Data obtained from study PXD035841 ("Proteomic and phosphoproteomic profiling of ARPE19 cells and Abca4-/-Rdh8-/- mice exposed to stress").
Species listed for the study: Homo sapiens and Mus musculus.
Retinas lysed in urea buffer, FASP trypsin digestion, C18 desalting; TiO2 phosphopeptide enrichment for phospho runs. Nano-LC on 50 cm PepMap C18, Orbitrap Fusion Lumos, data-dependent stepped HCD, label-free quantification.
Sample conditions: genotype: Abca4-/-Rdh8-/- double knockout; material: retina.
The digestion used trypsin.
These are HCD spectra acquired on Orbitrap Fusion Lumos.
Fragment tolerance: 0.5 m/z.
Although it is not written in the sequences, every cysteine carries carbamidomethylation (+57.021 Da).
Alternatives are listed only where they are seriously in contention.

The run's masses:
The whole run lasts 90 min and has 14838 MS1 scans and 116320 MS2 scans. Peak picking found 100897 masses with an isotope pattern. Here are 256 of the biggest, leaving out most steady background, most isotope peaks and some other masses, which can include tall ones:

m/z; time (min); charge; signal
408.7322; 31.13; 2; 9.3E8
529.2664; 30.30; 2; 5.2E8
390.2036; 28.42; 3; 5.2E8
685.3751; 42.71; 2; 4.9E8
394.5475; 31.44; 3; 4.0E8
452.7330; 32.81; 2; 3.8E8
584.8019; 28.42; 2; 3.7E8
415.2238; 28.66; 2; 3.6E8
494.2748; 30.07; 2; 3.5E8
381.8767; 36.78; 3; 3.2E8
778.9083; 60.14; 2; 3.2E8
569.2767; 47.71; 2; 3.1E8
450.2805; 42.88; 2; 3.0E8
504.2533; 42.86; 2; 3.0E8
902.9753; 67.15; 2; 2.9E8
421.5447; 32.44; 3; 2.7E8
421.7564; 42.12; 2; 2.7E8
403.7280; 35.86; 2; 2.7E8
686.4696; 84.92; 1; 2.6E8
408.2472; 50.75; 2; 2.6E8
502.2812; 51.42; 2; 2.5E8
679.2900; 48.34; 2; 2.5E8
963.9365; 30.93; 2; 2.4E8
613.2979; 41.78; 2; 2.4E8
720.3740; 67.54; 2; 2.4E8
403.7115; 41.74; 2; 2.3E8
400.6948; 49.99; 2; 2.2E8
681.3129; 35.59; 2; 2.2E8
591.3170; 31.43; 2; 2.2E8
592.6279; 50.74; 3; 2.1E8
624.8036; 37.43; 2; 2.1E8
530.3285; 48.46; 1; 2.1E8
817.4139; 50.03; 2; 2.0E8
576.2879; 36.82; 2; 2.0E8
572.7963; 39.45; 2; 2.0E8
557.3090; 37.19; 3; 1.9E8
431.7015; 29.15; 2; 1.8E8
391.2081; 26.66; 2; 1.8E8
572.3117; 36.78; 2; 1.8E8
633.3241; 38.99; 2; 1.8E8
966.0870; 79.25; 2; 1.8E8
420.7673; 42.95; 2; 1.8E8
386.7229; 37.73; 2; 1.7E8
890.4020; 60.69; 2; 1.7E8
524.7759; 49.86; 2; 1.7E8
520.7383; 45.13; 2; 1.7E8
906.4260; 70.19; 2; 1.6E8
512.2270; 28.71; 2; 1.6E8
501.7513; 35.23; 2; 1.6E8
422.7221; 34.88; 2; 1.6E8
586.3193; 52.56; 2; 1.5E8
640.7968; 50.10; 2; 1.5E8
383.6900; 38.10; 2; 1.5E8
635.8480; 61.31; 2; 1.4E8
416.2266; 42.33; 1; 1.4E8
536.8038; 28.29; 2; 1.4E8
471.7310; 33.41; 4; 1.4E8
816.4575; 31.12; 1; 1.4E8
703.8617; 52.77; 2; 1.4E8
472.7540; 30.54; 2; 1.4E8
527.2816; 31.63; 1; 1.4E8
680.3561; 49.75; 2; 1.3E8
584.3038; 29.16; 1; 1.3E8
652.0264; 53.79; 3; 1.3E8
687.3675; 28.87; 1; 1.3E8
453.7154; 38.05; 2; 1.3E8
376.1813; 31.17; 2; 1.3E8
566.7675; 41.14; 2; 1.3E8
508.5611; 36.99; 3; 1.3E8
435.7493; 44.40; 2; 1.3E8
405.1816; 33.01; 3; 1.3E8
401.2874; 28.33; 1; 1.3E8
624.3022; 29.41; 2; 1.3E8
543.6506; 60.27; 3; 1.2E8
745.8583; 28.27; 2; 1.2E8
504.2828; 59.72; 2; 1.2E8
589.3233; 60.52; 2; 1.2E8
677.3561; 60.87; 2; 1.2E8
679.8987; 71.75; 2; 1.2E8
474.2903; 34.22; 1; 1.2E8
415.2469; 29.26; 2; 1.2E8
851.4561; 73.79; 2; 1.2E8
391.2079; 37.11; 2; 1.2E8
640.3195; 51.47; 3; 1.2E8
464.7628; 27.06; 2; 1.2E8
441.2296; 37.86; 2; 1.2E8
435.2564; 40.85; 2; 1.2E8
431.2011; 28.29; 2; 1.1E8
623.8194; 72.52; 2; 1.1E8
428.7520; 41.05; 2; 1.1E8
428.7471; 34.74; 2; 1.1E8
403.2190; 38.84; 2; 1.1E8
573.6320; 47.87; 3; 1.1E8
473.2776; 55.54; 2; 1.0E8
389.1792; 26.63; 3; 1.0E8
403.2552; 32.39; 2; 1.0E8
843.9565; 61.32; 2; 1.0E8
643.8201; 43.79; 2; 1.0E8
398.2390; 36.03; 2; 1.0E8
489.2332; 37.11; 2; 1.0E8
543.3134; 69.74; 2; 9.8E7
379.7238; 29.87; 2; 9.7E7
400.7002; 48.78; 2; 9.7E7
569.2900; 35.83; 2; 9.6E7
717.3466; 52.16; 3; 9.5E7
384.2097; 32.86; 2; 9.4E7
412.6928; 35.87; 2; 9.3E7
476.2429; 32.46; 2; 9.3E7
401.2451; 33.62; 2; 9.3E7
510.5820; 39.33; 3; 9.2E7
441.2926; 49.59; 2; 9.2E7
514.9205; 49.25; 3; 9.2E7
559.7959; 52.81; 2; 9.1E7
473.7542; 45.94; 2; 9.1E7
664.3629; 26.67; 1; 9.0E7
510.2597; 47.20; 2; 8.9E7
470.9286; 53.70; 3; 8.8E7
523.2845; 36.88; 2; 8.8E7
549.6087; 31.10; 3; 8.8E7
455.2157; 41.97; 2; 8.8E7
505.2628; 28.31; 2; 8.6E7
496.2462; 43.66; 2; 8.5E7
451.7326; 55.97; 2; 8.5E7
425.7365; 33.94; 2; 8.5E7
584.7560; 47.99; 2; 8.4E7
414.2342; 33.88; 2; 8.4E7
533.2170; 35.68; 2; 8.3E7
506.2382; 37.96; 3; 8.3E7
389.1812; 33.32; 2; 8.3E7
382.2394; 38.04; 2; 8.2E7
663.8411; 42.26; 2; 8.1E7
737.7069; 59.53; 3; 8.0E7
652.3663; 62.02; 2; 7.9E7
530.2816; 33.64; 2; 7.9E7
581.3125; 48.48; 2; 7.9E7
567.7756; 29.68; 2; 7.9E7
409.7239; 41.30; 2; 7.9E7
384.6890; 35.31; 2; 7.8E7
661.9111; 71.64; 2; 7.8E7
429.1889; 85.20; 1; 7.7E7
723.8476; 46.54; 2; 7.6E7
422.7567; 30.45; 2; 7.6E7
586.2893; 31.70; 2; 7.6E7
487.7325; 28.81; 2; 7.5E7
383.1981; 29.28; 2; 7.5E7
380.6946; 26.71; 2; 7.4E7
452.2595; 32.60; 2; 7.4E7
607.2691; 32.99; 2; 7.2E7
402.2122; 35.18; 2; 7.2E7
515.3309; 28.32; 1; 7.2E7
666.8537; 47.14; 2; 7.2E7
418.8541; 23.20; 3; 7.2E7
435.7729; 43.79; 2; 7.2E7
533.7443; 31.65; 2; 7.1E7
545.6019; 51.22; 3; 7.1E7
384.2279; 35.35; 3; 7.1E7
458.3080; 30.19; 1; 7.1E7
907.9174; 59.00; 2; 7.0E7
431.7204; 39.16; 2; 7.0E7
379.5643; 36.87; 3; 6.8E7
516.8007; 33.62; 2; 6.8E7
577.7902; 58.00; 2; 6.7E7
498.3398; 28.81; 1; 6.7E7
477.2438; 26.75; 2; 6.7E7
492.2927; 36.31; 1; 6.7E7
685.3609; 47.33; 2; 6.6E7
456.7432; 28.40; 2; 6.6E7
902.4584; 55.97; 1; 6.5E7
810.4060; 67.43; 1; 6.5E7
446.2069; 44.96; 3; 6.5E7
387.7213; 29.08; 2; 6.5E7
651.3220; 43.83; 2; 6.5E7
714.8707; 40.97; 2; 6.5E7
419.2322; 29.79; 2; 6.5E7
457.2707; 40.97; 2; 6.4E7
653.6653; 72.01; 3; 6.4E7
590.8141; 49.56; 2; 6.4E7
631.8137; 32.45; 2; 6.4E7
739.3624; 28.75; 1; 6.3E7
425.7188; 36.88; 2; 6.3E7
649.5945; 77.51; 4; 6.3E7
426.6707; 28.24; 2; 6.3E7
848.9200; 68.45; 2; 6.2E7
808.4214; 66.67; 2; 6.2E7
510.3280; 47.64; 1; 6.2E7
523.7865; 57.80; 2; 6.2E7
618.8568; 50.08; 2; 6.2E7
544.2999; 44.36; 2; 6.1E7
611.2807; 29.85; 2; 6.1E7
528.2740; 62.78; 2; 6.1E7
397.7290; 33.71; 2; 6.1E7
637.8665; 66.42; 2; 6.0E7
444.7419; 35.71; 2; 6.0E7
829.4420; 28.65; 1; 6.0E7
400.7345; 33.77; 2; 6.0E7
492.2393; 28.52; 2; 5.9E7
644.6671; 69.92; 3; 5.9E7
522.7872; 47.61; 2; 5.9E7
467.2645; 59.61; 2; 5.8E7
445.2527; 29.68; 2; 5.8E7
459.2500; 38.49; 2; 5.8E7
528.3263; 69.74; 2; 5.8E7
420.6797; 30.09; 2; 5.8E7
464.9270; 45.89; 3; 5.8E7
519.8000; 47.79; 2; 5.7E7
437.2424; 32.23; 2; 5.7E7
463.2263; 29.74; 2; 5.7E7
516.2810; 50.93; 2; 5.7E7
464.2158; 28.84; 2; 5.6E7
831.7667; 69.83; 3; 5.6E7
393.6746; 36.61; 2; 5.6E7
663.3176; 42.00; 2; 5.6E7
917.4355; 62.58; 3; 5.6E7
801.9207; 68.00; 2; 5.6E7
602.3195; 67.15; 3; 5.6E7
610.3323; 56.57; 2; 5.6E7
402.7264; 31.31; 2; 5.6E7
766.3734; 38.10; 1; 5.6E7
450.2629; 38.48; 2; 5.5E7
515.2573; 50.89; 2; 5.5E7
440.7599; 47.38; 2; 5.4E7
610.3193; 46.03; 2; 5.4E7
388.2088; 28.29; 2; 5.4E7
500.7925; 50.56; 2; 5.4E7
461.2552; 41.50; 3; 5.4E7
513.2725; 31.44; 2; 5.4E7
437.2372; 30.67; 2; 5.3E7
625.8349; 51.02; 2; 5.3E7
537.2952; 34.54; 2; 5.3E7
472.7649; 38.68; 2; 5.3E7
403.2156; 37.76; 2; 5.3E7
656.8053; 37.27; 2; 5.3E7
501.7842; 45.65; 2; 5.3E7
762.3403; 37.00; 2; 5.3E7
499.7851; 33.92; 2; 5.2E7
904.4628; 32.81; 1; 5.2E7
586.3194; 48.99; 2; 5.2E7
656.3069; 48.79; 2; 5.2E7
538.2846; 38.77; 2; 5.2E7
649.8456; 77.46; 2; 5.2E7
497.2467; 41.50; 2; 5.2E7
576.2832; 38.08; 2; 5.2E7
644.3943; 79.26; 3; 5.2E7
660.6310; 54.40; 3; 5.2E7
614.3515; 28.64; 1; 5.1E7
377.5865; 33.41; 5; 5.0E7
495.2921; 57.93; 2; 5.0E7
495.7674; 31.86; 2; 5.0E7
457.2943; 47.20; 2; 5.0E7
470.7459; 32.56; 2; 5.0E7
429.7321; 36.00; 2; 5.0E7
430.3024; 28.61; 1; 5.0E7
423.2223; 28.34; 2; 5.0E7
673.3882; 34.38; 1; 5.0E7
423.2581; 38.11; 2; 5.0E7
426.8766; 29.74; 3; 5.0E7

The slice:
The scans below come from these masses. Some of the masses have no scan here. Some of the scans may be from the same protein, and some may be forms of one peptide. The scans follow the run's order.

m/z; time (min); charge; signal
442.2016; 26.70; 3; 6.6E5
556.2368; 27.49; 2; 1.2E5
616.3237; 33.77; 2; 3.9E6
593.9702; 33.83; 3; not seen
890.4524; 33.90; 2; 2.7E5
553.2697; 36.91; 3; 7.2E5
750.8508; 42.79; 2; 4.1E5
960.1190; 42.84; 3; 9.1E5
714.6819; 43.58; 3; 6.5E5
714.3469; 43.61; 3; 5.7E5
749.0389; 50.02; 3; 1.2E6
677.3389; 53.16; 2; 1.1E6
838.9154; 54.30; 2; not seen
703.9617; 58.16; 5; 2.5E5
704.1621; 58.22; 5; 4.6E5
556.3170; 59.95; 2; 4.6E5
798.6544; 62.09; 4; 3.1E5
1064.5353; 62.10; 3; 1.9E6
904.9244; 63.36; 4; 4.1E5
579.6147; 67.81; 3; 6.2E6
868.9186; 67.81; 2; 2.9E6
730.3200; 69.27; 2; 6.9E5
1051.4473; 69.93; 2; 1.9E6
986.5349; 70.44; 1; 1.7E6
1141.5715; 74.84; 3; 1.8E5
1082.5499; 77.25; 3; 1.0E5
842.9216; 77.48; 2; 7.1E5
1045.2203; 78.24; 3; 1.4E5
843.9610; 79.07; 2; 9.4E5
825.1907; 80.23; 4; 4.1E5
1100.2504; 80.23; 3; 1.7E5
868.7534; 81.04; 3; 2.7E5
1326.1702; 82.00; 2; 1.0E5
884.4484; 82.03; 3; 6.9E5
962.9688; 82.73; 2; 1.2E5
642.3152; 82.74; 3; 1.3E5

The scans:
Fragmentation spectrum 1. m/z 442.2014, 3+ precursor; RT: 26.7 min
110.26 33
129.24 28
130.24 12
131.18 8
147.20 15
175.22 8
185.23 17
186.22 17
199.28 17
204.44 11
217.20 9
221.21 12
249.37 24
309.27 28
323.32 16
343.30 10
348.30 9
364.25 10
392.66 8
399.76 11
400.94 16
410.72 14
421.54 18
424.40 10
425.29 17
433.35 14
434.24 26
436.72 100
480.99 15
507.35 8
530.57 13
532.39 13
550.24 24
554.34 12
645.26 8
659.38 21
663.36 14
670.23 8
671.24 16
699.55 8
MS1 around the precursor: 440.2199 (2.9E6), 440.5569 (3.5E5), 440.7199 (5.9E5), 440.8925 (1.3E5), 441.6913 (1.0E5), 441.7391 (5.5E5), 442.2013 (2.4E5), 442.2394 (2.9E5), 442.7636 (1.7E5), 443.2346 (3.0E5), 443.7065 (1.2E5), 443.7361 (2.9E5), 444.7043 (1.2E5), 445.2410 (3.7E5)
Candidate: QHVCHIEGCGK
Estimated confidence: secure, 99%
From: Transcription factor Sp4 (Sp4, Q62445)
Explained peaks: immonium H (110.26); y1-H2O (129.24); y5 (550.24); y7²⁺ (400.94); y1 (147.20); y8²⁺ (480.99); y6 (663.36); y9²⁺ (530.57); y10³⁺ (399.76); y3 (364.25); b4-H2O (507.35); y7-NH3²⁺ (392.66)

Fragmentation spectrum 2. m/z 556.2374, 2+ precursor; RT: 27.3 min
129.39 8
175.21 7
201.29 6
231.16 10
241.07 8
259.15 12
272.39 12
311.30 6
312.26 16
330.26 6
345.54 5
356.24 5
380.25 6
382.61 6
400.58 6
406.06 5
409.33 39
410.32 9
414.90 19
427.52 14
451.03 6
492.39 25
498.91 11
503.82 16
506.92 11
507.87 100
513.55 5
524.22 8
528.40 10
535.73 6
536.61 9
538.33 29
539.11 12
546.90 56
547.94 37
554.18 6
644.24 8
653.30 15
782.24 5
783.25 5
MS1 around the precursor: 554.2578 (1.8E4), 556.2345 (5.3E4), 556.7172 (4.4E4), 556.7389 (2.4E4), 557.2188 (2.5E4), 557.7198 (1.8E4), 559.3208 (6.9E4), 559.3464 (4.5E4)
Candidate: EEAEEDPHR
Estimated confidence: secure, 99%
From: Band 4.1-like protein 2 (Epb41l2, O70318)
Explained peaks: parent-H2O²⁺ (546.90); y3 (409.33); y2 (312.26); y5 (653.30); y7²⁺ (427.52); b2 (259.15); a2 (231.16); y3 iso1 (410.32); y4 (524.22); b2-H2O (241.07); y1 (175.21); b3 (330.26)

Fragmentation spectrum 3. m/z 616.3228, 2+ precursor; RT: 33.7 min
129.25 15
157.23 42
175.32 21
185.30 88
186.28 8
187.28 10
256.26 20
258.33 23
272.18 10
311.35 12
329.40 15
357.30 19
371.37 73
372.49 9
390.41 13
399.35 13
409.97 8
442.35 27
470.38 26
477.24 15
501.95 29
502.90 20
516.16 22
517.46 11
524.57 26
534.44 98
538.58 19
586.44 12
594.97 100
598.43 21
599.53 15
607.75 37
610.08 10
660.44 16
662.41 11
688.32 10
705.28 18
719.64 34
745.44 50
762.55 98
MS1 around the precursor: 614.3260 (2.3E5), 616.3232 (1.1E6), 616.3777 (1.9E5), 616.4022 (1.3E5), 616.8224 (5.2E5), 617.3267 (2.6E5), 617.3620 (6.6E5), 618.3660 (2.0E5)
Candidate: LAADVGK[+43.0058]GSSQR
Estimated confidence: probable, 90%
From: ADP/ATP translocase 1 (Slc25a4, P48962)
Explained peaks: y5 (534.44); y7 (762.55); b2 (185.30); b4 (371.37); a2 or y1-H2O (157.23); parent-H2O²⁺ (607.75); a5 (442.35); y10²⁺ (524.57); b5 (470.38); y1 (175.32); b3 (256.26); y3 (390.41); b4 iso1 (372.49)

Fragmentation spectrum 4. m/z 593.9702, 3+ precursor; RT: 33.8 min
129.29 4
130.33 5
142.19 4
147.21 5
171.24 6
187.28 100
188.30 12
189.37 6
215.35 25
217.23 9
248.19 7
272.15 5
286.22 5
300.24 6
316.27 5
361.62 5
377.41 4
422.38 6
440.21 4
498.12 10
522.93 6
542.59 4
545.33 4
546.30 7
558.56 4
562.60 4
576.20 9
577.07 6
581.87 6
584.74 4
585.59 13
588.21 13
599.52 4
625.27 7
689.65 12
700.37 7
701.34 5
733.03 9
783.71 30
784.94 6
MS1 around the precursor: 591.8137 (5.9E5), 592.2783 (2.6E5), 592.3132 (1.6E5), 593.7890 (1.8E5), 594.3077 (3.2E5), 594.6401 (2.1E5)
Candidate: TITSESASTTTTTHITK
Estimated confidence: secure, 99%
From: Band 4.1-like protein 2 (Epb41l2, O70318)
Explained peaks: a2 (187.28); y15²⁺ (783.71); b2 (215.35); parent-H2O³⁺ (588.21); y13²⁺ (689.65); y4 (498.12); y14²⁺ (733.03); y2 (248.19); y6 (700.37); y5²⁺ (300.24); y1 (147.21); b3 (316.27); y5 (599.52)

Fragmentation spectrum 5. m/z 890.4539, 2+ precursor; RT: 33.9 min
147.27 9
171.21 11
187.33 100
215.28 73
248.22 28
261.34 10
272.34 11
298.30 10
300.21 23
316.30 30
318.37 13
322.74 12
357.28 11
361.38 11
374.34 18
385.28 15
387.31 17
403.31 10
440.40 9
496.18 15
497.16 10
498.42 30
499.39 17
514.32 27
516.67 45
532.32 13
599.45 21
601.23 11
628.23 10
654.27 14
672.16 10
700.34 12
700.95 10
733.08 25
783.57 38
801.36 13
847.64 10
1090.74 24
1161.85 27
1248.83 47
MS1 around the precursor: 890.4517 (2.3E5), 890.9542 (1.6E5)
Same neutral mass as scan 4, at another charge and at about the same time. The peaks in common include scan 4's b2, b3, y1, y2, y4, y5 and y14²⁺.
Candidate: TITSESASTTTTTHITK
Estimated confidence: secure, 99%
From: Band 4.1-like protein 2 (Epb41l2, O70318)
Explained peaks: a2 (187.33); b2 (215.28); y12 (1248.83); y15²⁺ or y7-H2O (783.57); b3 (316.30); y4 (498.42); y2 (248.22); y11 (1161.85); b5-H2O (514.32); y14²⁺ (733.08); y10 (1090.74); y5 (599.45); b4-H2O (385.28); b5 (532.32); y3 (361.38); b4 (403.31); b3-H2O (298.30); y1 (147.27)

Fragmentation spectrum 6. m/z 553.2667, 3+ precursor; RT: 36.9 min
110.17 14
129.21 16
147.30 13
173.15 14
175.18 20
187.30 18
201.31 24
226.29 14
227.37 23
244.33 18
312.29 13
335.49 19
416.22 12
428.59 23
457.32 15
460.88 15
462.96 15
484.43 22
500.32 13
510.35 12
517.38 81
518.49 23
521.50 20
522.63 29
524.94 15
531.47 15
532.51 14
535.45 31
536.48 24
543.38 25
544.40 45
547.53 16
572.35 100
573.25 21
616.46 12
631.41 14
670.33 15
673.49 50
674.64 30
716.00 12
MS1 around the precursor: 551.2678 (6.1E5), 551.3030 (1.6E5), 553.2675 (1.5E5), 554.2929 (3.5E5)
Candidate: RGDGADPEGEGVTLQR as its M+1 isotope
Estimated confidence: favoured, 80%
From: Large neutral amino acids transporter small subunit 1 (Slc7a5, Q9Z127), if the peptide is right
Explained peaks: b6 (572.35); y4 (517.38); y6 (673.49); y10²⁺ (543.38); b9²⁺ (428.59); y4 iso1 (518.49); b6 iso1 (573.25); y1 (175.18); b11²⁺ (521.50); b7²⁺ (335.49); a1 (129.21); b5 (457.32); y4-NH3 (500.32); y3 (416.22); y5 (616.46)

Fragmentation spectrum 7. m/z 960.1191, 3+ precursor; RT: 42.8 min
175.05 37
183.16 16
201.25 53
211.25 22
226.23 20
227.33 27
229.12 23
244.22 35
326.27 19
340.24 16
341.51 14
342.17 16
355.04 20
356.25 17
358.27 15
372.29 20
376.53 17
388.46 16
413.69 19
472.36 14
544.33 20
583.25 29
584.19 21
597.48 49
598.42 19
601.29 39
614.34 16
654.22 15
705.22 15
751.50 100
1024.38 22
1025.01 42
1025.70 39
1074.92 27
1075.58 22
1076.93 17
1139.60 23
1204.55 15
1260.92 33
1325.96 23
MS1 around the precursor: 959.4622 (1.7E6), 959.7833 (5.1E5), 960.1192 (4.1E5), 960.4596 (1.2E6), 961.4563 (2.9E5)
Candidate: EVENEQTPVSEPEEEKGSQ[+0.9840]PGPPVER
Estimated confidence: uncertain, 45%
Runners-up: EVENEQTPVSEPEEEKGSQPGPPVER as its M+1 isotope, uncertain, 40%
From: Band 4.1-like protein 2 (Epb41l2, O70318)
Explained peaks, assuming the first: y7 (751.50); a2 (201.25); y5 (597.48); y19²⁺ (1025.01); b5 (601.29); y1 (175.05); y23²⁺ (1260.92); b5-H2O (583.25); b2 (229.12); y21²⁺ (1139.60); y24²⁺ (1325.96); y10 (1024.38); b2-H2O (211.25); y20²⁺ (1075.58); y5 iso1 (598.42); y7²⁺ (376.53); b3-H2O (340.24); y22²⁺ (1204.55); y6 (654.22); b3 (358.27); b4 (472.36)

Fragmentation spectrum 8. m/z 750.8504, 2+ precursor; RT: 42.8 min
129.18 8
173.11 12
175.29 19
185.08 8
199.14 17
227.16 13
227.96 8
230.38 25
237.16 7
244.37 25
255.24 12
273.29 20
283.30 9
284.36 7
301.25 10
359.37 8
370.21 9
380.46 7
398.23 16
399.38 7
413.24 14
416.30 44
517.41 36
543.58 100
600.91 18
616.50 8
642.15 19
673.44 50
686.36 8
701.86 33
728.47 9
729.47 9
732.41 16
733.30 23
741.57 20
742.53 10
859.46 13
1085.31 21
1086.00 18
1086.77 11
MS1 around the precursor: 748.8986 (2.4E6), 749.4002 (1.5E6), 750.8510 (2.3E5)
Candidate: GDGADPEGEGVTLQR
Estimated confidence: secure, 99%
From: Large neutral amino acids transporter small subunit 1 (Slc7a5, Q9Z127)
Explained peaks: y10²⁺ (543.58); y6 (673.44); y3 or b5 (416.30); y4 (517.41); b12 or y10 (1085.31); a4 (273.29); y1 (175.29); b7 (642.15); y11²⁺ (600.91); b5-H2O or y3-H2O (398.23); y8 (859.46); b2 (173.11); b4 (301.25); b4-H2O (283.30); y5 (616.50)

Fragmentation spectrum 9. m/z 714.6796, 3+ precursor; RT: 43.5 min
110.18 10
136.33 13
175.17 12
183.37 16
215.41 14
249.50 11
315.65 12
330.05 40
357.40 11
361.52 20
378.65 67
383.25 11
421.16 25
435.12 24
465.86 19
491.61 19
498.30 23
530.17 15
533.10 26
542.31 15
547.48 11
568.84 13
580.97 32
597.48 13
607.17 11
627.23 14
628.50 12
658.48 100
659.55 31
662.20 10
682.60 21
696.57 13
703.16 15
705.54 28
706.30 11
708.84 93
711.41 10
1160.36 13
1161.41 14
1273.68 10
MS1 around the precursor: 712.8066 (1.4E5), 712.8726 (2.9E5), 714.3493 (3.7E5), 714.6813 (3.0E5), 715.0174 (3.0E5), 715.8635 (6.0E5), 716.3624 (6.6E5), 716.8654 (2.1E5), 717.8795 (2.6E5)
Candidate: RPEFQPLLTESESEHGER as its M+1 isotope
Estimated confidence: uncertain, 55%
Runners-up: RPEFQ[+0.9840]PLLTESESEHGER, outside chance, 30%
Either deamidation, or the instrument picked a heavier isotope.
From: EPM2A-interacting protein 1 (Epm2aip1, Q8VEH5)
Explained peaks, assuming the first: b5 (658.48); parent-H2O³⁺ (708.84); b6²⁺ (378.65); b5²⁺ (330.05); y10²⁺ (580.97); b5 iso1 (659.55); b12-H2O²⁺ (705.54); b9-H2O²⁺ (533.10); b7²⁺ (435.12); y4 (498.30); y8²⁺ (465.86); b8²⁺ (491.61); b4 or y9²⁺ (530.17); y5 (627.23); b10-H2O²⁺ (597.48); y10 (1160.36); y1 (175.17); y11-H2O²⁺ (628.50); b3 (383.25); immonium H (110.18); y11 (1273.68)

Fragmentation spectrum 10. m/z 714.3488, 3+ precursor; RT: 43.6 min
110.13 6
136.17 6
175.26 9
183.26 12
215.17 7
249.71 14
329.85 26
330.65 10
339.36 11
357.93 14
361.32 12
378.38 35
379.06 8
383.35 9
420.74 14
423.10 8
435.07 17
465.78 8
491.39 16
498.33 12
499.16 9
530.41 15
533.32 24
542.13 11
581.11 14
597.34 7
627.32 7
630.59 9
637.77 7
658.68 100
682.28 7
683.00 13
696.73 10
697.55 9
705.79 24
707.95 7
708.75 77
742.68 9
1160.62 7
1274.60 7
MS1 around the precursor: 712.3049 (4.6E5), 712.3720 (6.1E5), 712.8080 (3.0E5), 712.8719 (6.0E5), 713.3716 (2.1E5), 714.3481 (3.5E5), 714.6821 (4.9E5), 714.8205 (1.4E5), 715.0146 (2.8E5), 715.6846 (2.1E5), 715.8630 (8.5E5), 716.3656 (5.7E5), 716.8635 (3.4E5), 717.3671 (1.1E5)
Candidate: RPEFQPLLTESESEHGER
Estimated confidence: secure, 99%
From: EPM2A-interacting protein 1 (Epm2aip1, Q8VEH5)
Explained peaks: b5 (658.68); parent-H2O³⁺ (708.75); b6²⁺ (378.38); b5²⁺ (329.85); b7²⁺ (435.07); b8²⁺ (491.39); b4 (530.41); y4²⁺ (249.71); y10²⁺ (581.11); y6²⁺ (357.93); y3 (361.32); y4 (498.33); b9²⁺ (542.13); y1 (175.26); b3 (383.35); y13²⁺ (742.68); y8²⁺ (465.78); y5 (627.32); b10-H2O²⁺ (597.34); y10 (1160.62); y11²⁺ (637.77); immonium H (110.13)

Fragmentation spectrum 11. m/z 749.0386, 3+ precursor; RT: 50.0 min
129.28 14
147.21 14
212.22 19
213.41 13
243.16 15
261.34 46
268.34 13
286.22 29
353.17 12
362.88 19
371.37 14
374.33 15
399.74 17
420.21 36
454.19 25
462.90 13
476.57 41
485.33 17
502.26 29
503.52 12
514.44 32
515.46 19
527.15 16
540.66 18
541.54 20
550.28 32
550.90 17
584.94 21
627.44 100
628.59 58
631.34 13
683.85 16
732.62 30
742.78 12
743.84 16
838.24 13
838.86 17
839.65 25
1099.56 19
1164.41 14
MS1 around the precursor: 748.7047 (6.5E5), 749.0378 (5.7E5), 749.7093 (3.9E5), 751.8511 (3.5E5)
Candidate: IREDLPNLESSEETEQINK as its M+1 isotope
Estimated confidence: favoured, 70%
Runners-up: IREDLPN[+0.9840]LESSEETEQINK, outside chance, 20%
From: Vacuolar protein sorting-associated protein 35 (Vps35, Q9EQH3)
Explained peaks, assuming the first: b5 (627.44); y2 (261.34); b8²⁺ (476.57); b7²⁺ (420.21); b4 (514.44); y6 (732.62); y4 (502.26); b6²⁺ (362.88); y3 (374.33); y1 (147.21); a3 (371.37); y1-H2O (129.28); y5 (631.34)

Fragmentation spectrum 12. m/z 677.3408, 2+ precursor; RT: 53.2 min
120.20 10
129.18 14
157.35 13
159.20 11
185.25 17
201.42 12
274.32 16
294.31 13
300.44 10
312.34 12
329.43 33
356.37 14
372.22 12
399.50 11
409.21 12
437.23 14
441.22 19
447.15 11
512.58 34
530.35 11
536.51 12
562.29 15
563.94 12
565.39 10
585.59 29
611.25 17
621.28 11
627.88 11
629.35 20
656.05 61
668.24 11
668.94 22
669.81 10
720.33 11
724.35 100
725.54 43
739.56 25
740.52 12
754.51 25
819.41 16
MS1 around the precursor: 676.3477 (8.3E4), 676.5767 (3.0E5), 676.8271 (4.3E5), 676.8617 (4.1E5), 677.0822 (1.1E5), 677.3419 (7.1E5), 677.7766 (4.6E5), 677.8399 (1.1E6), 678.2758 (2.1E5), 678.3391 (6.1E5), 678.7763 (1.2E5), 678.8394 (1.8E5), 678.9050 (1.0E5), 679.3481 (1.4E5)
Candidate: IAK[+43.0058]DEGANAFFK
Estimated confidence: probable, 90%
From: ADP/ATP translocase 1 (Slc25a4, P48962)
Explained peaks: y4 (512.58); b6²⁺ (329.43); y10²⁺ (585.59); y7 (754.51); y3 (441.22); b2 (185.25); y1-H2O (129.18); b3 (356.37); y2 (294.31); immonium F (120.20)

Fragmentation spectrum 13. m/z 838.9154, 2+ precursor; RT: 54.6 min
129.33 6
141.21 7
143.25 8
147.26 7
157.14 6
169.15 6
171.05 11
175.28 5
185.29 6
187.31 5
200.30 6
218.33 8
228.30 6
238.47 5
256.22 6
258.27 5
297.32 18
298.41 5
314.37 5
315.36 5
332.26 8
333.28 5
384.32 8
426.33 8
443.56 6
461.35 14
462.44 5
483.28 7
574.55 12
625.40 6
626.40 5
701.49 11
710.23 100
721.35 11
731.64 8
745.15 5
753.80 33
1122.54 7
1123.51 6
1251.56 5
Candidate: GLSPAQADSQ[+0.9840]FLENAK
Estimated confidence: uncertain, 50%
Runners-up: GLSPAQ[+0.9840]ADSQFLENAK, outside chance, 35%; GLSPAQADSQFLENAK as its M+1 isotope, outside chance, 10%
From: Band 4.1-like protein 2 (Epb41l2, O70318)
Explained peaks, assuming the first: y13²⁺ (710.23); y14²⁺ (753.80); y4 (461.35); y5 (574.55); y13-H2O²⁺ (701.49); b2 (171.05); y6 (721.35); y3 (332.26); b5 (426.33); a2 (143.25); y2 (218.33); y1 (147.26); y2-H2O (200.30); b7 (625.40); y11 (1251.56); y3-NH3 (315.36); b3 (258.27); y4 iso1 (462.44); y3-H2O (314.37)

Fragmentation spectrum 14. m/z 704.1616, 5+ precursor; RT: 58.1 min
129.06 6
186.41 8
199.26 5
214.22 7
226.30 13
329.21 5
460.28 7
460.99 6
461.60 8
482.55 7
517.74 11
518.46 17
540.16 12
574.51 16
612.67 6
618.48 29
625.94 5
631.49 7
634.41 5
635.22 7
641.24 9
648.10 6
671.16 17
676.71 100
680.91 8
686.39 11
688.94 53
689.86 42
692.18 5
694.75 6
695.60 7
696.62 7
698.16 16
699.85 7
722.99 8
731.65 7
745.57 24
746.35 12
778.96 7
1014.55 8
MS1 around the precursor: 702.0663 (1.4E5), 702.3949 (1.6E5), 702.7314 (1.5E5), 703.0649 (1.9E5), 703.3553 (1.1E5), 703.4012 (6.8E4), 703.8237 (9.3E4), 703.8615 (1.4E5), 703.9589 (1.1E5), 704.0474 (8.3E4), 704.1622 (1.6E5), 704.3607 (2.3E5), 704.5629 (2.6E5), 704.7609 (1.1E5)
Candidate: KPGYHAPVALLNDIPQSTEQYDPFAEHRPPK as its M+1 isotope
Estimated confidence: favoured, 80%
From: Splicing factor 3B subunit 1 (Sf3b1, Q99NB9), if the peptide is right
Explained peaks: y17³⁺ (676.71); b13²⁺ (688.94); b14²⁺ (745.57); b11²⁺ (574.51); b2 (226.30); y9²⁺ (540.16); b10²⁺ (517.74); b12²⁺ (631.49); y1-H2O (129.06); y5 (634.41)

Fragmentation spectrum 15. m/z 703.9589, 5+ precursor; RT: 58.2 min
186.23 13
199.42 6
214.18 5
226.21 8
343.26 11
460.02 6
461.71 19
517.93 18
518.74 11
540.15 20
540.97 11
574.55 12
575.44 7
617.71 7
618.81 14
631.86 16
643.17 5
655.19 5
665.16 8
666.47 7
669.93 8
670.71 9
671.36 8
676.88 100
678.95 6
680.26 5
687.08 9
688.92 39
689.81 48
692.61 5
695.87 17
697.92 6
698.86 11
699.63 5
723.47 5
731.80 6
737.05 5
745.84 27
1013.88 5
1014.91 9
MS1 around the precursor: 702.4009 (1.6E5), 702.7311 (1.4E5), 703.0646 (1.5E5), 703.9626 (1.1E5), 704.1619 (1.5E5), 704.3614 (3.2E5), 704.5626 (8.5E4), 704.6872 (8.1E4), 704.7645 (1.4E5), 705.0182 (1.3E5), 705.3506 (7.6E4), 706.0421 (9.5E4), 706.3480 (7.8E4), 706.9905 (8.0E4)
Candidate: KPGYHAPVALLNDIPQSTEQYDPFAEHRPPK
Estimated confidence: probable, 90%
From: Splicing factor 3B subunit 1 (Sf3b1, Q99NB9)
Explained peaks: b13²⁺ (688.92); b14²⁺ (745.84); y9²⁺ (540.15); b9²⁺ (461.71); b10²⁺ (517.93); b11²⁺ (574.55); y11²⁺ (678.95); y17²⁺ (1013.88); a7 (723.47)

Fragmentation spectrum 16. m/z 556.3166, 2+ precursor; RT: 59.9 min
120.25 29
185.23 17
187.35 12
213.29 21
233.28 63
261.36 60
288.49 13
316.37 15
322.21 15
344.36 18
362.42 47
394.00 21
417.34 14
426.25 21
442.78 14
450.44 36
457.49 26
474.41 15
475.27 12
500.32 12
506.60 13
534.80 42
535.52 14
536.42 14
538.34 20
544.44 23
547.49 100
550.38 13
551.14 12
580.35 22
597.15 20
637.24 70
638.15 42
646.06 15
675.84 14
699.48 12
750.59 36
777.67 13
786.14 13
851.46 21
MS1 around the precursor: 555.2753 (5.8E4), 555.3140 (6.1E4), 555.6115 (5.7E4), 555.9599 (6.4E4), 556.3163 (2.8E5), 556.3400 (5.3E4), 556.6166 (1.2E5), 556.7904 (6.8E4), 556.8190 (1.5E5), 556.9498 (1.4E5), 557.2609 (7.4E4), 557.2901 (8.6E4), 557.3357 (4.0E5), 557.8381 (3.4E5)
Candidate: FLTLGSK[+43.0058]FR
Estimated confidence: probable, 85%
From: Band 4.1-like protein 2 (Epb41l2, O70318) (or a close relative)
Explained peaks: parent-H2O²⁺ (547.49); y5 (637.24); a2 (233.28); b2 (261.36); b3 (362.42); y6 (750.59); y4 (580.35); y7 (851.46); y7²⁺ (426.25); b3-H2O (344.36); y2 (322.21)

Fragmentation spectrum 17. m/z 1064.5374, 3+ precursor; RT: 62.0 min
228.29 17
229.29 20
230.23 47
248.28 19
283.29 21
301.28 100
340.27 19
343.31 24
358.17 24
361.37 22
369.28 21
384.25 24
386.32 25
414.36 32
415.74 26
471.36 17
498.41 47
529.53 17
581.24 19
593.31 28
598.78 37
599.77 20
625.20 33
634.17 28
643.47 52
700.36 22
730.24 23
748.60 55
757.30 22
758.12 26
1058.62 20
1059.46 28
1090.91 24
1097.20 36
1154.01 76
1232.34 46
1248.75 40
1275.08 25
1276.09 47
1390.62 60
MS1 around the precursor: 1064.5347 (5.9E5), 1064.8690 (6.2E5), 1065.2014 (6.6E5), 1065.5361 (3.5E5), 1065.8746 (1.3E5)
Compared with scan 5, the neutral mass is about 1411.70 Da heavier. The peaks in common include scan 5's y2, y3, y4, y10 and y12.
Candidate: IDGGAGGDSGVLLTAQTITSESASTTTTTHITK
Estimated confidence: secure, 99%
From: Band 4.1-like protein 2 (Epb41l2, O70318)
Explained peaks: y22²⁺ (1154.01); b17-H2O²⁺ (748.60); b8 (643.47); y4 (498.41); y12 (1248.75); y21²⁺ (1097.20); y12²⁺ (625.20); b5 (414.36); y25²⁺ (1275.08); a5 (386.32); b4 (343.31); y10 (1090.91); y3 (361.37); parent-H2O³⁺ (1058.62); b2 (229.29); y2 (248.28); b6 (471.36)

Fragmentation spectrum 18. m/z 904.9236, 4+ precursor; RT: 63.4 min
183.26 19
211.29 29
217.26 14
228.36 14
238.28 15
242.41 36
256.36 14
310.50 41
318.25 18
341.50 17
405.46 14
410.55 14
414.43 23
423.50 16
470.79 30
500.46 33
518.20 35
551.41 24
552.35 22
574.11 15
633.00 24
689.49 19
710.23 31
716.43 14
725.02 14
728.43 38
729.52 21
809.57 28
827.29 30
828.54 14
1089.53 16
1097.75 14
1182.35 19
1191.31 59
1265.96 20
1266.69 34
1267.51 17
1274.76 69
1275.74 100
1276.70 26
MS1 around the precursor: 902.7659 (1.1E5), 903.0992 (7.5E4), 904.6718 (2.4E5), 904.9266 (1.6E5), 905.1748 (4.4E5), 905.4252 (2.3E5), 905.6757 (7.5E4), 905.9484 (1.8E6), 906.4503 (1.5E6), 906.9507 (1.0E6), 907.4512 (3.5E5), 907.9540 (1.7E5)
Candidate: EATDTPIVIQPASATETTQLTADSHPSYHTDGFN[+0.9840]
Estimated confidence: outside chance, 25%
Runners-up: EATDTPIVIQPASATETTQLTADSHPSYHTDGFN as its M+1 isotope, outside chance, 20%
Either deamidation, or the instrument picked a heavier isotope.
From: DnaJ homolog subfamily C member 5 (Dnajc5, P60904), if the peptide is right
Explained peaks, assuming the first: y24²⁺ (1274.76); y22²⁺ (1191.31); b7 (728.43); b5 (518.20); b7-H2O (710.23); b8 (827.29); b8²⁺ (414.43); b7 iso1 (729.52); y12²⁺ (689.49); y13²⁺ (725.02)

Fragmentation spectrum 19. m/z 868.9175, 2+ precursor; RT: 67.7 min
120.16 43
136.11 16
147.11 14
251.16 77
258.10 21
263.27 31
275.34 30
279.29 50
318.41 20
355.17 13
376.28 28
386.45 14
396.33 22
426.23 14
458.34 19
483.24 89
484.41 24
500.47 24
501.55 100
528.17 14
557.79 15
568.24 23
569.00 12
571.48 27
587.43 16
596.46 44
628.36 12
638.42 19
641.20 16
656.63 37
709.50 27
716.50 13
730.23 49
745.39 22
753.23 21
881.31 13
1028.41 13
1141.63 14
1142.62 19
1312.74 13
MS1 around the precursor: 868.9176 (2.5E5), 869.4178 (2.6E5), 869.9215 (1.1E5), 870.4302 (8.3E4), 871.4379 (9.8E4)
Candidate: DYFGLLFQDHPEQK
Estimated confidence: secure, 99%
From: Band 4.1-like protein 2 (Epb41l2, O70318)
Explained peaks: y4 (501.55); b4 (483.24); a2 (251.16); b2 (279.29); y12²⁺ (730.23); b5 (596.46); immonium F (120.16); y11²⁺ (656.63); y2 (275.34); b6 (709.50); y9²⁺ (571.48); y5 (638.42); immonium Y (136.11); b3 (426.23); y1 (147.11); y3-H2O (386.45); y9 (1141.63); y8 (1028.41); y7 (881.31)

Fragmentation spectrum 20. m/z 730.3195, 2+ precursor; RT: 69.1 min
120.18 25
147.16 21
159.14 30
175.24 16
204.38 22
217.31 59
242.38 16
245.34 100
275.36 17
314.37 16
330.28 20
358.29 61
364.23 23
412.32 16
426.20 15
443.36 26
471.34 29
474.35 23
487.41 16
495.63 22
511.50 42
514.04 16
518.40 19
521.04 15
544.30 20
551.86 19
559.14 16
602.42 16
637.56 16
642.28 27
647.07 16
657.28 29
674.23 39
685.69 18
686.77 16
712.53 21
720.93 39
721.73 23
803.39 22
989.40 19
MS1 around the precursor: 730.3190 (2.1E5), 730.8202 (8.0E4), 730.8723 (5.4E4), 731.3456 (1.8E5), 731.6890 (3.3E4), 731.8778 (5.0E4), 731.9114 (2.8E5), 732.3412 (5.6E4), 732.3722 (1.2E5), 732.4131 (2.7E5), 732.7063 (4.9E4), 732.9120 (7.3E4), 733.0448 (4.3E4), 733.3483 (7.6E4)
Candidate: PFICNWMFCGK
Estimated confidence: secure, 99%
From: Transcription factor Sp4 (Sp4, Q62445) (or a close relative)
Explained peaks: b2 (245.34); b3 (358.29); a2 (217.31); y4 (511.50); parent-H2O²⁺ (720.93); immonium W (159.14); y5 (642.28); immonium F (120.18); y3 (364.23); y2 (204.38); y1 (147.16); a3 (330.28); y8²⁺ (551.86); b4 (518.40)

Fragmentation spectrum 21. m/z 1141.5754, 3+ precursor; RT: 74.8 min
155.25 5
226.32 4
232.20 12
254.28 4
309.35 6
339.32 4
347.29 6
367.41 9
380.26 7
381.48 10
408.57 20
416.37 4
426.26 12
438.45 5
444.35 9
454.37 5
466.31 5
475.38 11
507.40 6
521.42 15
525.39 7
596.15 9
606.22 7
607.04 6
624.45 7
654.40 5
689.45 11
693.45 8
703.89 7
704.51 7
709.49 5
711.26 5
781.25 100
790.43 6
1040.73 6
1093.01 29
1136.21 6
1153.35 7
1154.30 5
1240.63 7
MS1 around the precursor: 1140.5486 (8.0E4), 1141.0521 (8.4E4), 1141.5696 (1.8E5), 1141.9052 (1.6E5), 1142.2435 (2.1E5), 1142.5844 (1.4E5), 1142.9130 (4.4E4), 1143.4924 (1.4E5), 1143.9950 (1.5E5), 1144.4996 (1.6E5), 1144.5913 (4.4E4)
Candidate: SLDGAPIGVVDQSPPGEGSVPGPGVISYTTIQDGR
Estimated confidence: probable, 90%
From: Band 4.1-like protein 2 (Epb41l2, O70318)
Explained peaks: y15²⁺ (781.25); y22²⁺ (1093.01); y2 (232.20); b5-H2O (426.26); y4 (475.38); y6 (689.45); b5 (444.35); b8-H2O (693.45); y13²⁺ (703.89); y7 (790.43); y9 (1040.73); y3 (347.29); b8 (711.26); b7 (654.40); a5 (416.37)

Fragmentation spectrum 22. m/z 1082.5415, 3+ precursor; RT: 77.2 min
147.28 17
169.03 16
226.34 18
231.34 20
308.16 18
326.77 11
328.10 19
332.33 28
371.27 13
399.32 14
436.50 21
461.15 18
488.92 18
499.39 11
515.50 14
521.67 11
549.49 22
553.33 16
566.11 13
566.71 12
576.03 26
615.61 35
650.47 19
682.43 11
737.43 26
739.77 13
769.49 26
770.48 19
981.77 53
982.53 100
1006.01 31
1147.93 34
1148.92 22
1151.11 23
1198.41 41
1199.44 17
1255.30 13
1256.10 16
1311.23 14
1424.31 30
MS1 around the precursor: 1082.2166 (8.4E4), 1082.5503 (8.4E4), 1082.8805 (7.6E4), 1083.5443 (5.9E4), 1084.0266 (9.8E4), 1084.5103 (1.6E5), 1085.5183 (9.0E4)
Candidate: VMAPPLQITPQ[+0.9840]TATVAFDNVHFEYIEGQK
Estimated confidence: uncertain, 50%
Runners-up: VMAPPLQITPQTATVAFDN[+0.9840]VHFEYIEGQK, outside chance, 15%; VMAPPLQ[+0.9840]ITPQTATVAFDNVHFEYIEGQK, outside chance, 5%
The fragments leave the site open.
From: Iron-sulfur clusters transporter ABCB7, mitochondrial (Abcb7, Q61102), if the peptide is right
Explained peaks, assuming the first: y26³⁺ (982.53); y21²⁺ (1198.41); y20²⁺ (1147.93); y27³⁺ (1006.01); y25²⁺ (1424.31); y3 (332.33); y9²⁺ (576.03); y6 or b7 (737.43); b2 or y4²⁺ (231.34); y4 (461.15); y1 (147.28); b4 (399.32); a4 (371.27); y22²⁺ or b23²⁺ (1255.30); y14³⁺ (566.71); y11²⁺ (682.43)

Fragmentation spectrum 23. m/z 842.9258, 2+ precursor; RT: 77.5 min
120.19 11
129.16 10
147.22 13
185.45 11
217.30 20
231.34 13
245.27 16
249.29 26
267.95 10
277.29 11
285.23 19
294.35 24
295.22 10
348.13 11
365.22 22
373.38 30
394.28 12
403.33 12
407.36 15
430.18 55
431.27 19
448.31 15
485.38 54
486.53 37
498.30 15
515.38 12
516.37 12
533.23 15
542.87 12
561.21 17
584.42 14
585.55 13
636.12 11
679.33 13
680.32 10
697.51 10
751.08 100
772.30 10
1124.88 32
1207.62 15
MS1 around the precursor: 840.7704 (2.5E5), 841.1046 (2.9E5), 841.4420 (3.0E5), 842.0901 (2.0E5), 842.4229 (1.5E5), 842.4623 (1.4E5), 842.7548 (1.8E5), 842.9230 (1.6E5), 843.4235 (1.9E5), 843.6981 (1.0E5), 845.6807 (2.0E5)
Candidate: EFNGLGDCLTK[+43.0058]IFK
Estimated confidence: probable, 90%
From: ADP/ATP translocase 1 (Slc25a4, P48962)
Explained peaks: b4-H2O (430.18); y9 (1124.88); b3-H2O (373.38); a2 (249.29); y2 (294.35); b5 (561.21); y3 (407.36); a5 (533.23); b4 (448.31); y1 (147.22); y5 (679.33); immonium F (120.19); b2 (277.29); y1-H2O (129.16)

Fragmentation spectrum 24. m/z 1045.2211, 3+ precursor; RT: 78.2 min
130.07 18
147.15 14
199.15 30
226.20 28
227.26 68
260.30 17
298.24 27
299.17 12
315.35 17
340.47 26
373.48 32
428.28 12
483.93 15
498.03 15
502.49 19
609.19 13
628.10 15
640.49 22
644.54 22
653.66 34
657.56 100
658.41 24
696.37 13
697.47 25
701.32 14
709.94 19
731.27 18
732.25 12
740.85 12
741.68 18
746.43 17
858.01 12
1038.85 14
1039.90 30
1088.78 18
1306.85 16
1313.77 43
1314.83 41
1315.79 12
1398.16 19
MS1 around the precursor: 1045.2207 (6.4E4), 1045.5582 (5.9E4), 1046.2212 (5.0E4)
Candidate: LLIPERDPLEEIAENSPQTAANSAAELLK as its M+1 isotope
Estimated confidence: probable, 85%
From: Tensin-3 (Tns3, Q5SSZ5)
Explained peaks: y13²⁺ (657.56); b2 (227.26); y13 (1313.77); y13 iso1 (1314.83); b11²⁺ (653.66); y3 (373.48); a2 (199.15); b3 (340.47); y6 (644.54); y4 (502.49); b12²⁺ (709.94); y11 (1088.78); y2 (260.30); y14²⁺ (701.32); y1 (147.15); y12²⁺ (609.19); y17²⁺ or b15-H2O²⁺ (858.01)

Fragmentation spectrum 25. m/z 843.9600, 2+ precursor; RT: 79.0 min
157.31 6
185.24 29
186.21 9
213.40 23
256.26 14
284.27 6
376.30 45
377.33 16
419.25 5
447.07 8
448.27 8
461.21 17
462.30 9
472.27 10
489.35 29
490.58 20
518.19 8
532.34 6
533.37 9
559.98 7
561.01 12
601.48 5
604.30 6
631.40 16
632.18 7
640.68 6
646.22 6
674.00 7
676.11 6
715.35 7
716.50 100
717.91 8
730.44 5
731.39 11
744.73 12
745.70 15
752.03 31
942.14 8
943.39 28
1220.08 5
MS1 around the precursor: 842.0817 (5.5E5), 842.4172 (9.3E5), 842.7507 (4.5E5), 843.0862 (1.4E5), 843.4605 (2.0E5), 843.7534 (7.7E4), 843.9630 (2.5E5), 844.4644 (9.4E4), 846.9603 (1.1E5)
Candidate: unassigned

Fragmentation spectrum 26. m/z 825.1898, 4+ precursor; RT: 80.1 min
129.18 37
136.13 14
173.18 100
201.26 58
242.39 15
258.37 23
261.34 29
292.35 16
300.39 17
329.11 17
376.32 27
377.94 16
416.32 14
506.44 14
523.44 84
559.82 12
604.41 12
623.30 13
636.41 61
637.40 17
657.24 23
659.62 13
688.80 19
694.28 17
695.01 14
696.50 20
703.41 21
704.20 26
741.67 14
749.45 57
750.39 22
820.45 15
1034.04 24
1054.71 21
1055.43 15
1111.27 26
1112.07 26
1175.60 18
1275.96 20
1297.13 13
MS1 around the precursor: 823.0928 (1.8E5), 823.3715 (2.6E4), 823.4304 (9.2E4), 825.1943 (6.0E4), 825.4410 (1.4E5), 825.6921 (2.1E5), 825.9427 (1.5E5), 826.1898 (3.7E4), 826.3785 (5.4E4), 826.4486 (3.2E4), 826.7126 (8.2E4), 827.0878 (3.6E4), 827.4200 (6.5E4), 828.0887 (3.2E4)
Candidate: SIVDYKPSLDLLEQQHQLIQEALIFDNK
Estimated confidence: secure, 99%
From: Alpha-actinin-4 (Actn4, P57780)
Explained peaks: a2 (173.18); y4 (523.44); y5 (636.41); b2 (201.26); y6 (749.45); y1-H2O (129.18); y2 (261.34); y3 (376.32); b19²⁺ (1111.27); y17²⁺ (1034.04); y6 iso1 (750.39); b18²⁺ (1054.71); b20²⁺ (1175.60); b3 (300.39); y5 iso1 (637.40); y7 (820.45); immonium Y (136.13); y4-NH3 (506.44); b16³⁺ (623.30); y22²⁺ (1297.13); b10²⁺ (559.82)

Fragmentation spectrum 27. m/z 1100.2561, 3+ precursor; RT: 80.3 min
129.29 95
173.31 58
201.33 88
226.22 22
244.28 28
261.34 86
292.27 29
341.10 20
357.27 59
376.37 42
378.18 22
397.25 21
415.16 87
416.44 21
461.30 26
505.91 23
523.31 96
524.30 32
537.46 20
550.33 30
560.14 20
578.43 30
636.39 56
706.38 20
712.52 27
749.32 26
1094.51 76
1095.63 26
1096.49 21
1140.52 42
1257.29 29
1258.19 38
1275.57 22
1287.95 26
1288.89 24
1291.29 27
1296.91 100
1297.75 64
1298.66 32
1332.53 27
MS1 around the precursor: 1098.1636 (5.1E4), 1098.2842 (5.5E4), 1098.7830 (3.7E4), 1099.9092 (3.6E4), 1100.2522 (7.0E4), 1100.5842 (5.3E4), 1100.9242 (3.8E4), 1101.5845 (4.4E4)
Candidate: SIVDYKPSLDLLEQQHQLIQEALIFDNK as its M+1 isotope
Estimated confidence: favoured, 80%
From: Alpha-actinin-4 (Actn4, P57780), if the peptide is right
Explained peaks: y22²⁺ (1296.91); y4 (523.31); y1-H2O (129.29); b2 (201.33); b4 (415.16); y2 (261.34); a2 (173.31); y5 (636.39); y3 (376.37); y4 iso1 (524.30); a5 (550.33); b5 (578.43); y2-NH3 (244.28); y22-H2O²⁺ (1287.95); y6 (749.32); b22²⁺ (1275.57); b4-H2O (397.25); b6 (706.38); b10²⁺ (560.14)

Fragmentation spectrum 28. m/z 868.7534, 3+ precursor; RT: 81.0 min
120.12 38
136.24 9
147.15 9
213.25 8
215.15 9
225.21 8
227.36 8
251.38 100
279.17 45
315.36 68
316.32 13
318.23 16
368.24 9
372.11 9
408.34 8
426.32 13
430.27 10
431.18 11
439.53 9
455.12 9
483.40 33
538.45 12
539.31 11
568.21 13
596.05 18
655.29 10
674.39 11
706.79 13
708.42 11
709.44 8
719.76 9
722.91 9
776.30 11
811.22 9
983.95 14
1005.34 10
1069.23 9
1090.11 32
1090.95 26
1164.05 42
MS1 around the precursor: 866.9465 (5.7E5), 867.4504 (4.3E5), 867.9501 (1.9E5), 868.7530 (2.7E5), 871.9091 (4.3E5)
Candidate: DYFGLLFQDHPEQK[+43.0058]NWLDPAK
Estimated confidence: outside chance, 25%
From: Band 4.1-like protein 2 (Epb41l2, O70318), if the peptide is right
Explained peaks: a2 (251.38); y3 (315.36); b2 (279.17); y19²⁺ (1164.05); immonium F (120.12); b4 (483.40); y18²⁺ (1090.11); b3 (426.32); y19³⁺ (776.30); y17³⁺ (708.42); y16²⁺ (1005.34); y4 (430.27); b12-H2O²⁺ (722.91); y13²⁺ (811.22); y1 (147.15); immonium Y (136.24); b3-H2O (408.34)

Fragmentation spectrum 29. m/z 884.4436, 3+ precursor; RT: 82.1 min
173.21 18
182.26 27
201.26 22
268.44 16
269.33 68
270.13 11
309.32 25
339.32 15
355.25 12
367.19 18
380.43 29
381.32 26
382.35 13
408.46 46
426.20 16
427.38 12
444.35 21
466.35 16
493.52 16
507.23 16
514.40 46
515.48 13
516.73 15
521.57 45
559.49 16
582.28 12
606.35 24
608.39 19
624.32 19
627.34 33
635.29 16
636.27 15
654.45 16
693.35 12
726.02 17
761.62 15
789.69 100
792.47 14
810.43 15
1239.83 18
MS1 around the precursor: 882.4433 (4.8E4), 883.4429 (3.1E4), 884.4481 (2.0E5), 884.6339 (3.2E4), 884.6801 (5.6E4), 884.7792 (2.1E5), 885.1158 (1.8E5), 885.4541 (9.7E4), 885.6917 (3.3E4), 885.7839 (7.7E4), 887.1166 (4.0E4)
Against scan 21, the neutral mass is about 771.40 Da lighter. The peaks in common include scan 21's b5 and b7. Moved by the same mass: scan 21's y9 to 269.33 (y2 here).
Candidate: SLDGAPIGVVDQSPPGEGSVPGPGVISY
Estimated confidence: probable, 90%
From: Band 4.1-like protein 2 (Epb41l2, O70318)
Explained peaks: y8 (789.69); y2 (269.33); y1 (182.26); b2 (201.26); b5 (444.35); a2 (173.21); b13 (1239.83); y6 (635.29); b7 (654.45); b9 or b17²⁺ (810.43); b9-H2O (792.47); b4-H2O (355.25)

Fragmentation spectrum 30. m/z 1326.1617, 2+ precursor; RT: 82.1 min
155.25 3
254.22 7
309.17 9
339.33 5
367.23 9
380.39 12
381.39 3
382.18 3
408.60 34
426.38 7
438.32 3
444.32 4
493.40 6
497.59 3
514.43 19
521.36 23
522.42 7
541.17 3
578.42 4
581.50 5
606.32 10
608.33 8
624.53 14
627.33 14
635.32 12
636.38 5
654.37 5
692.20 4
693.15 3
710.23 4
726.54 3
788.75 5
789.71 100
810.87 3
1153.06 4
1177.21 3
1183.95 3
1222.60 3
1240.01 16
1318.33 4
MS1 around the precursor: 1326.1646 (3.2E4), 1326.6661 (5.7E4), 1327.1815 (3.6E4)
The same neutral mass as scan 29, in a different charge state and at about the same time. Recurring here: scan 29's b5, b7, b13, y6 and y8.
Candidate: SLDGAPIGVVDQSPPGEGSVPGPGVISY
Estimated confidence: probable, 90%
From: Band 4.1-like protein 2 (Epb41l2, O70318)
Explained peaks: y8 (789.71); y5-NH3 (521.36); b13 (1240.01); y6 (635.32); b5-H2O (426.38); y5-NH3 iso1 (522.42); b7 (654.37); b5 (444.32); b13-NH3 (1222.60); y3 (382.18)

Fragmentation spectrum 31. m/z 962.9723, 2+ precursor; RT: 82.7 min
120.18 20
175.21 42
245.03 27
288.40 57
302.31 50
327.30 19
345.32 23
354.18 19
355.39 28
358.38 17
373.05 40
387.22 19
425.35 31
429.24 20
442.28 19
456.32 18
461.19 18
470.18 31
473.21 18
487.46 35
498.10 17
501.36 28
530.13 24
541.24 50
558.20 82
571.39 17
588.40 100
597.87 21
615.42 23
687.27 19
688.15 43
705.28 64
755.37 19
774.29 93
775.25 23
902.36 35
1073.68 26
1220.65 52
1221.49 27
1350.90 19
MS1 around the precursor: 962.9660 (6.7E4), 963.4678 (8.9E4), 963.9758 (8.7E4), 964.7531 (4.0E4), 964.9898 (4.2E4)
Candidate: DEGANAFFK[+43.0058]GAWSNVLR
Estimated confidence: probable, 90%
From: ADP/ATP translocase 1 (Slc25a4, P48962)
Explained peaks: y5 (588.40); y6 (774.29); b6 (558.20); b7 (705.28); y2 (288.40); y10 (1220.65); b6-NH3 (541.24); b3 (302.31); b7-NH3 (688.15); y1 (175.21); b4 (373.05); y8 (902.36); b5 (487.46); b5-NH3 (470.18); y4 (501.36); y10 iso1 (1221.49); b2 (245.03); y9 (1073.68); a6 (530.13); a4 (345.32); y6 iso1 (775.25); immonium F (120.18); y3 (387.22); b7-H2O (687.27); y5-NH3 (571.39)

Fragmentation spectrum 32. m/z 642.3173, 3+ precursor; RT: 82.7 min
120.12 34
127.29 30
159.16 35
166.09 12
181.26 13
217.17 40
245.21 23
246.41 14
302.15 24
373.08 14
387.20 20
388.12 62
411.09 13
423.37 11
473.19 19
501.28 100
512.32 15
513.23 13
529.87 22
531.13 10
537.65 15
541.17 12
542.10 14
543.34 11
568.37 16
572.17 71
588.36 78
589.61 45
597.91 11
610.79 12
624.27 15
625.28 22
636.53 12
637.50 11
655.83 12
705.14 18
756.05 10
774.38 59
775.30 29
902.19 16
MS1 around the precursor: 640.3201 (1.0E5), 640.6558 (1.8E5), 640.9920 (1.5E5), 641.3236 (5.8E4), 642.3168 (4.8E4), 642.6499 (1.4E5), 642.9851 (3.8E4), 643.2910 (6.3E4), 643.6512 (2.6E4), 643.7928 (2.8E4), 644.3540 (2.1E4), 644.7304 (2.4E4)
Same neutral mass as scan 31, in a different charge state and at about the same time. Shared peaks include that scan's b2, b3, b4, b7, y3, y4, y5 and y6.
Candidate: DEGANAFFK[+43.0058]GAWSNVLR
Estimated confidence: probable, 90%
From: ADP/ATP translocase 1 (Slc25a4, P48962)
Explained peaks: y4 (501.28); y5 (588.36); y6²⁺ (388.12); y6 (774.38); a2 (217.17); immonium W (159.16); immonium F (120.12); y6 iso1 (775.30); b3 (302.15); b2 (245.21); y3 (387.20); b7 (705.14); y9²⁺ (537.65); b9²⁺ (512.32); b4 (373.08); y14³⁺ (542.10); parent-H2O³⁺ (636.53); b6-NH3 or b10²⁺ (541.17); y10²⁺ (610.79); y7²⁺ (423.37)

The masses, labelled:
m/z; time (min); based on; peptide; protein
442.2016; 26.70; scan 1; QHVCHIEGCGK; Sp4
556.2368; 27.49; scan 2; EEAEEDPHR; Epb41l2
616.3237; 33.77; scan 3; LAADVGK[+43.0058]GSSQR; Slc25a4
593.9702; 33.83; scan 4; TITSESASTTTTTHITK; Epb41l2
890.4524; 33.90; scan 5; TITSESASTTTTTHITK; Epb41l2
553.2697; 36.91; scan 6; RGDGADPEGEGVTLQR as its M+1 isotope (uncertain); Slc7a5, if the peptide is right
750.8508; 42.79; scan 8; GDGADPEGEGVTLQR; Slc7a5
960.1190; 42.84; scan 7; EVENEQTPVSEPEEEKGSQ[+0.9840]PGPPVER (modification uncertain); Epb41l2
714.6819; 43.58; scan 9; RPEFQPLLTESESEHGER as its M+1 isotope (uncertain); Epm2aip1
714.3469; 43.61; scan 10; RPEFQPLLTESESEHGER; Epm2aip1
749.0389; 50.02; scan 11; IREDLPNLESSEETEQINK as its M+1 isotope (modification uncertain); Vps35
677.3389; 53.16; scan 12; IAK[+43.0058]DEGANAFFK; Slc25a4
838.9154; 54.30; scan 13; GLSPAQADSQ[+0.9840]FLENAK (modification uncertain); Epb41l2
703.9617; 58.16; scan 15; KPGYHAPVALLNDIPQSTEQYDPFAEHRPPK; Sf3b1
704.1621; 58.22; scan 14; KPGYHAPVALLNDIPQSTEQYDPFAEHRPPK as its M+1 isotope (uncertain); Sf3b1, if the peptide is right
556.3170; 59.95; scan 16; FLTLGSK[+43.0058]FR; Epb41l2 (or a close relative)
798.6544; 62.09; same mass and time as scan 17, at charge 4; IDGGAGGDSGVLLTAQTITSESASTTTTTHITK; Epb41l2
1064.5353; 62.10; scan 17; IDGGAGGDSGVLLTAQTITSESASTTTTTHITK; Epb41l2
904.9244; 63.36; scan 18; EATDTPIVIQPASATETTQLTADSHPSYHTDGFN[+0.9840] (only a guess); Dnajc5, if the peptide is right
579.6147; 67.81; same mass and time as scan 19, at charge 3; DYFGLLFQDHPEQK; Epb41l2
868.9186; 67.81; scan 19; DYFGLLFQDHPEQK; Epb41l2
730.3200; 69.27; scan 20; PFICNWMFCGK; Sp4 (or a close relative)
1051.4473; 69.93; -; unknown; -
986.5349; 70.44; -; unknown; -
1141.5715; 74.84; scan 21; SLDGAPIGVVDQSPPGEGSVPGPGVISYTTIQDGR; Epb41l2
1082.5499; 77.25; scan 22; VMAPPLQITPQ[+0.9840]TATVAFDNVHFEYIEGQK (uncertain); Abcb7, if the peptide is right
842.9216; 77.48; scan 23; EFNGLGDCLTK[+43.0058]IFK; Slc25a4
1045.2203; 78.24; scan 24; LLIPERDPLEEIAENSPQTAANSAAELLK as its M+1 isotope; Tns3
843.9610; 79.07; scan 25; unknown; -
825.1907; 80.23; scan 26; SIVDYKPSLDLLEQQHQLIQEALIFDNK; Actn4
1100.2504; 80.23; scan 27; SIVDYKPSLDLLEQQHQLIQEALIFDNK as its M+1 isotope (uncertain); Actn4, if the peptide is right
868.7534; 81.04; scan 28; DYFGLLFQDHPEQK[+43.0058]NWLDPAK (only a guess); Epb41l2, if the peptide is right
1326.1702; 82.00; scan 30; SLDGAPIGVVDQSPPGEGSVPGPGVISY; Epb41l2
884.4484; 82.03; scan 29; SLDGAPIGVVDQSPPGEGSVPGPGVISY; Epb41l2
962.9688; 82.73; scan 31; DEGANAFFK[+43.0058]GAWSNVLR; Slc25a4
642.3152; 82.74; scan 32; DEGANAFFK[+43.0058]GAWSNVLR; Slc25a4

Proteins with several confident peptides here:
- Scans 1 and 20: 2 peptides of Transcription factor Sp4 (Sp4, Q62445). These scans cover residues 644-654 and 674-684 of its 782 residues. 1 of the peptides could also come from a close relative.
- Scans 2, 4, 5, 7, 13, 16, 17, 19, 21, 29 and 30: 9 peptides of Band 4.1-like protein 2 (Epb41l2, O70318). These scans cover residues 29-54, 250-263, 377-392, 501-509, 543-577, 823-831 and 894-926 of its 988 residues. 1 of the peptides could also come from a close relative. Scan 28 may belong here too.
- Scans 3, 12, 23, 31 and 32: 4 peptides of ADP/ATP translocase 1 (Slc25a4, P48962). These scans cover residues 141-166 and 261-280 of its 298 residues.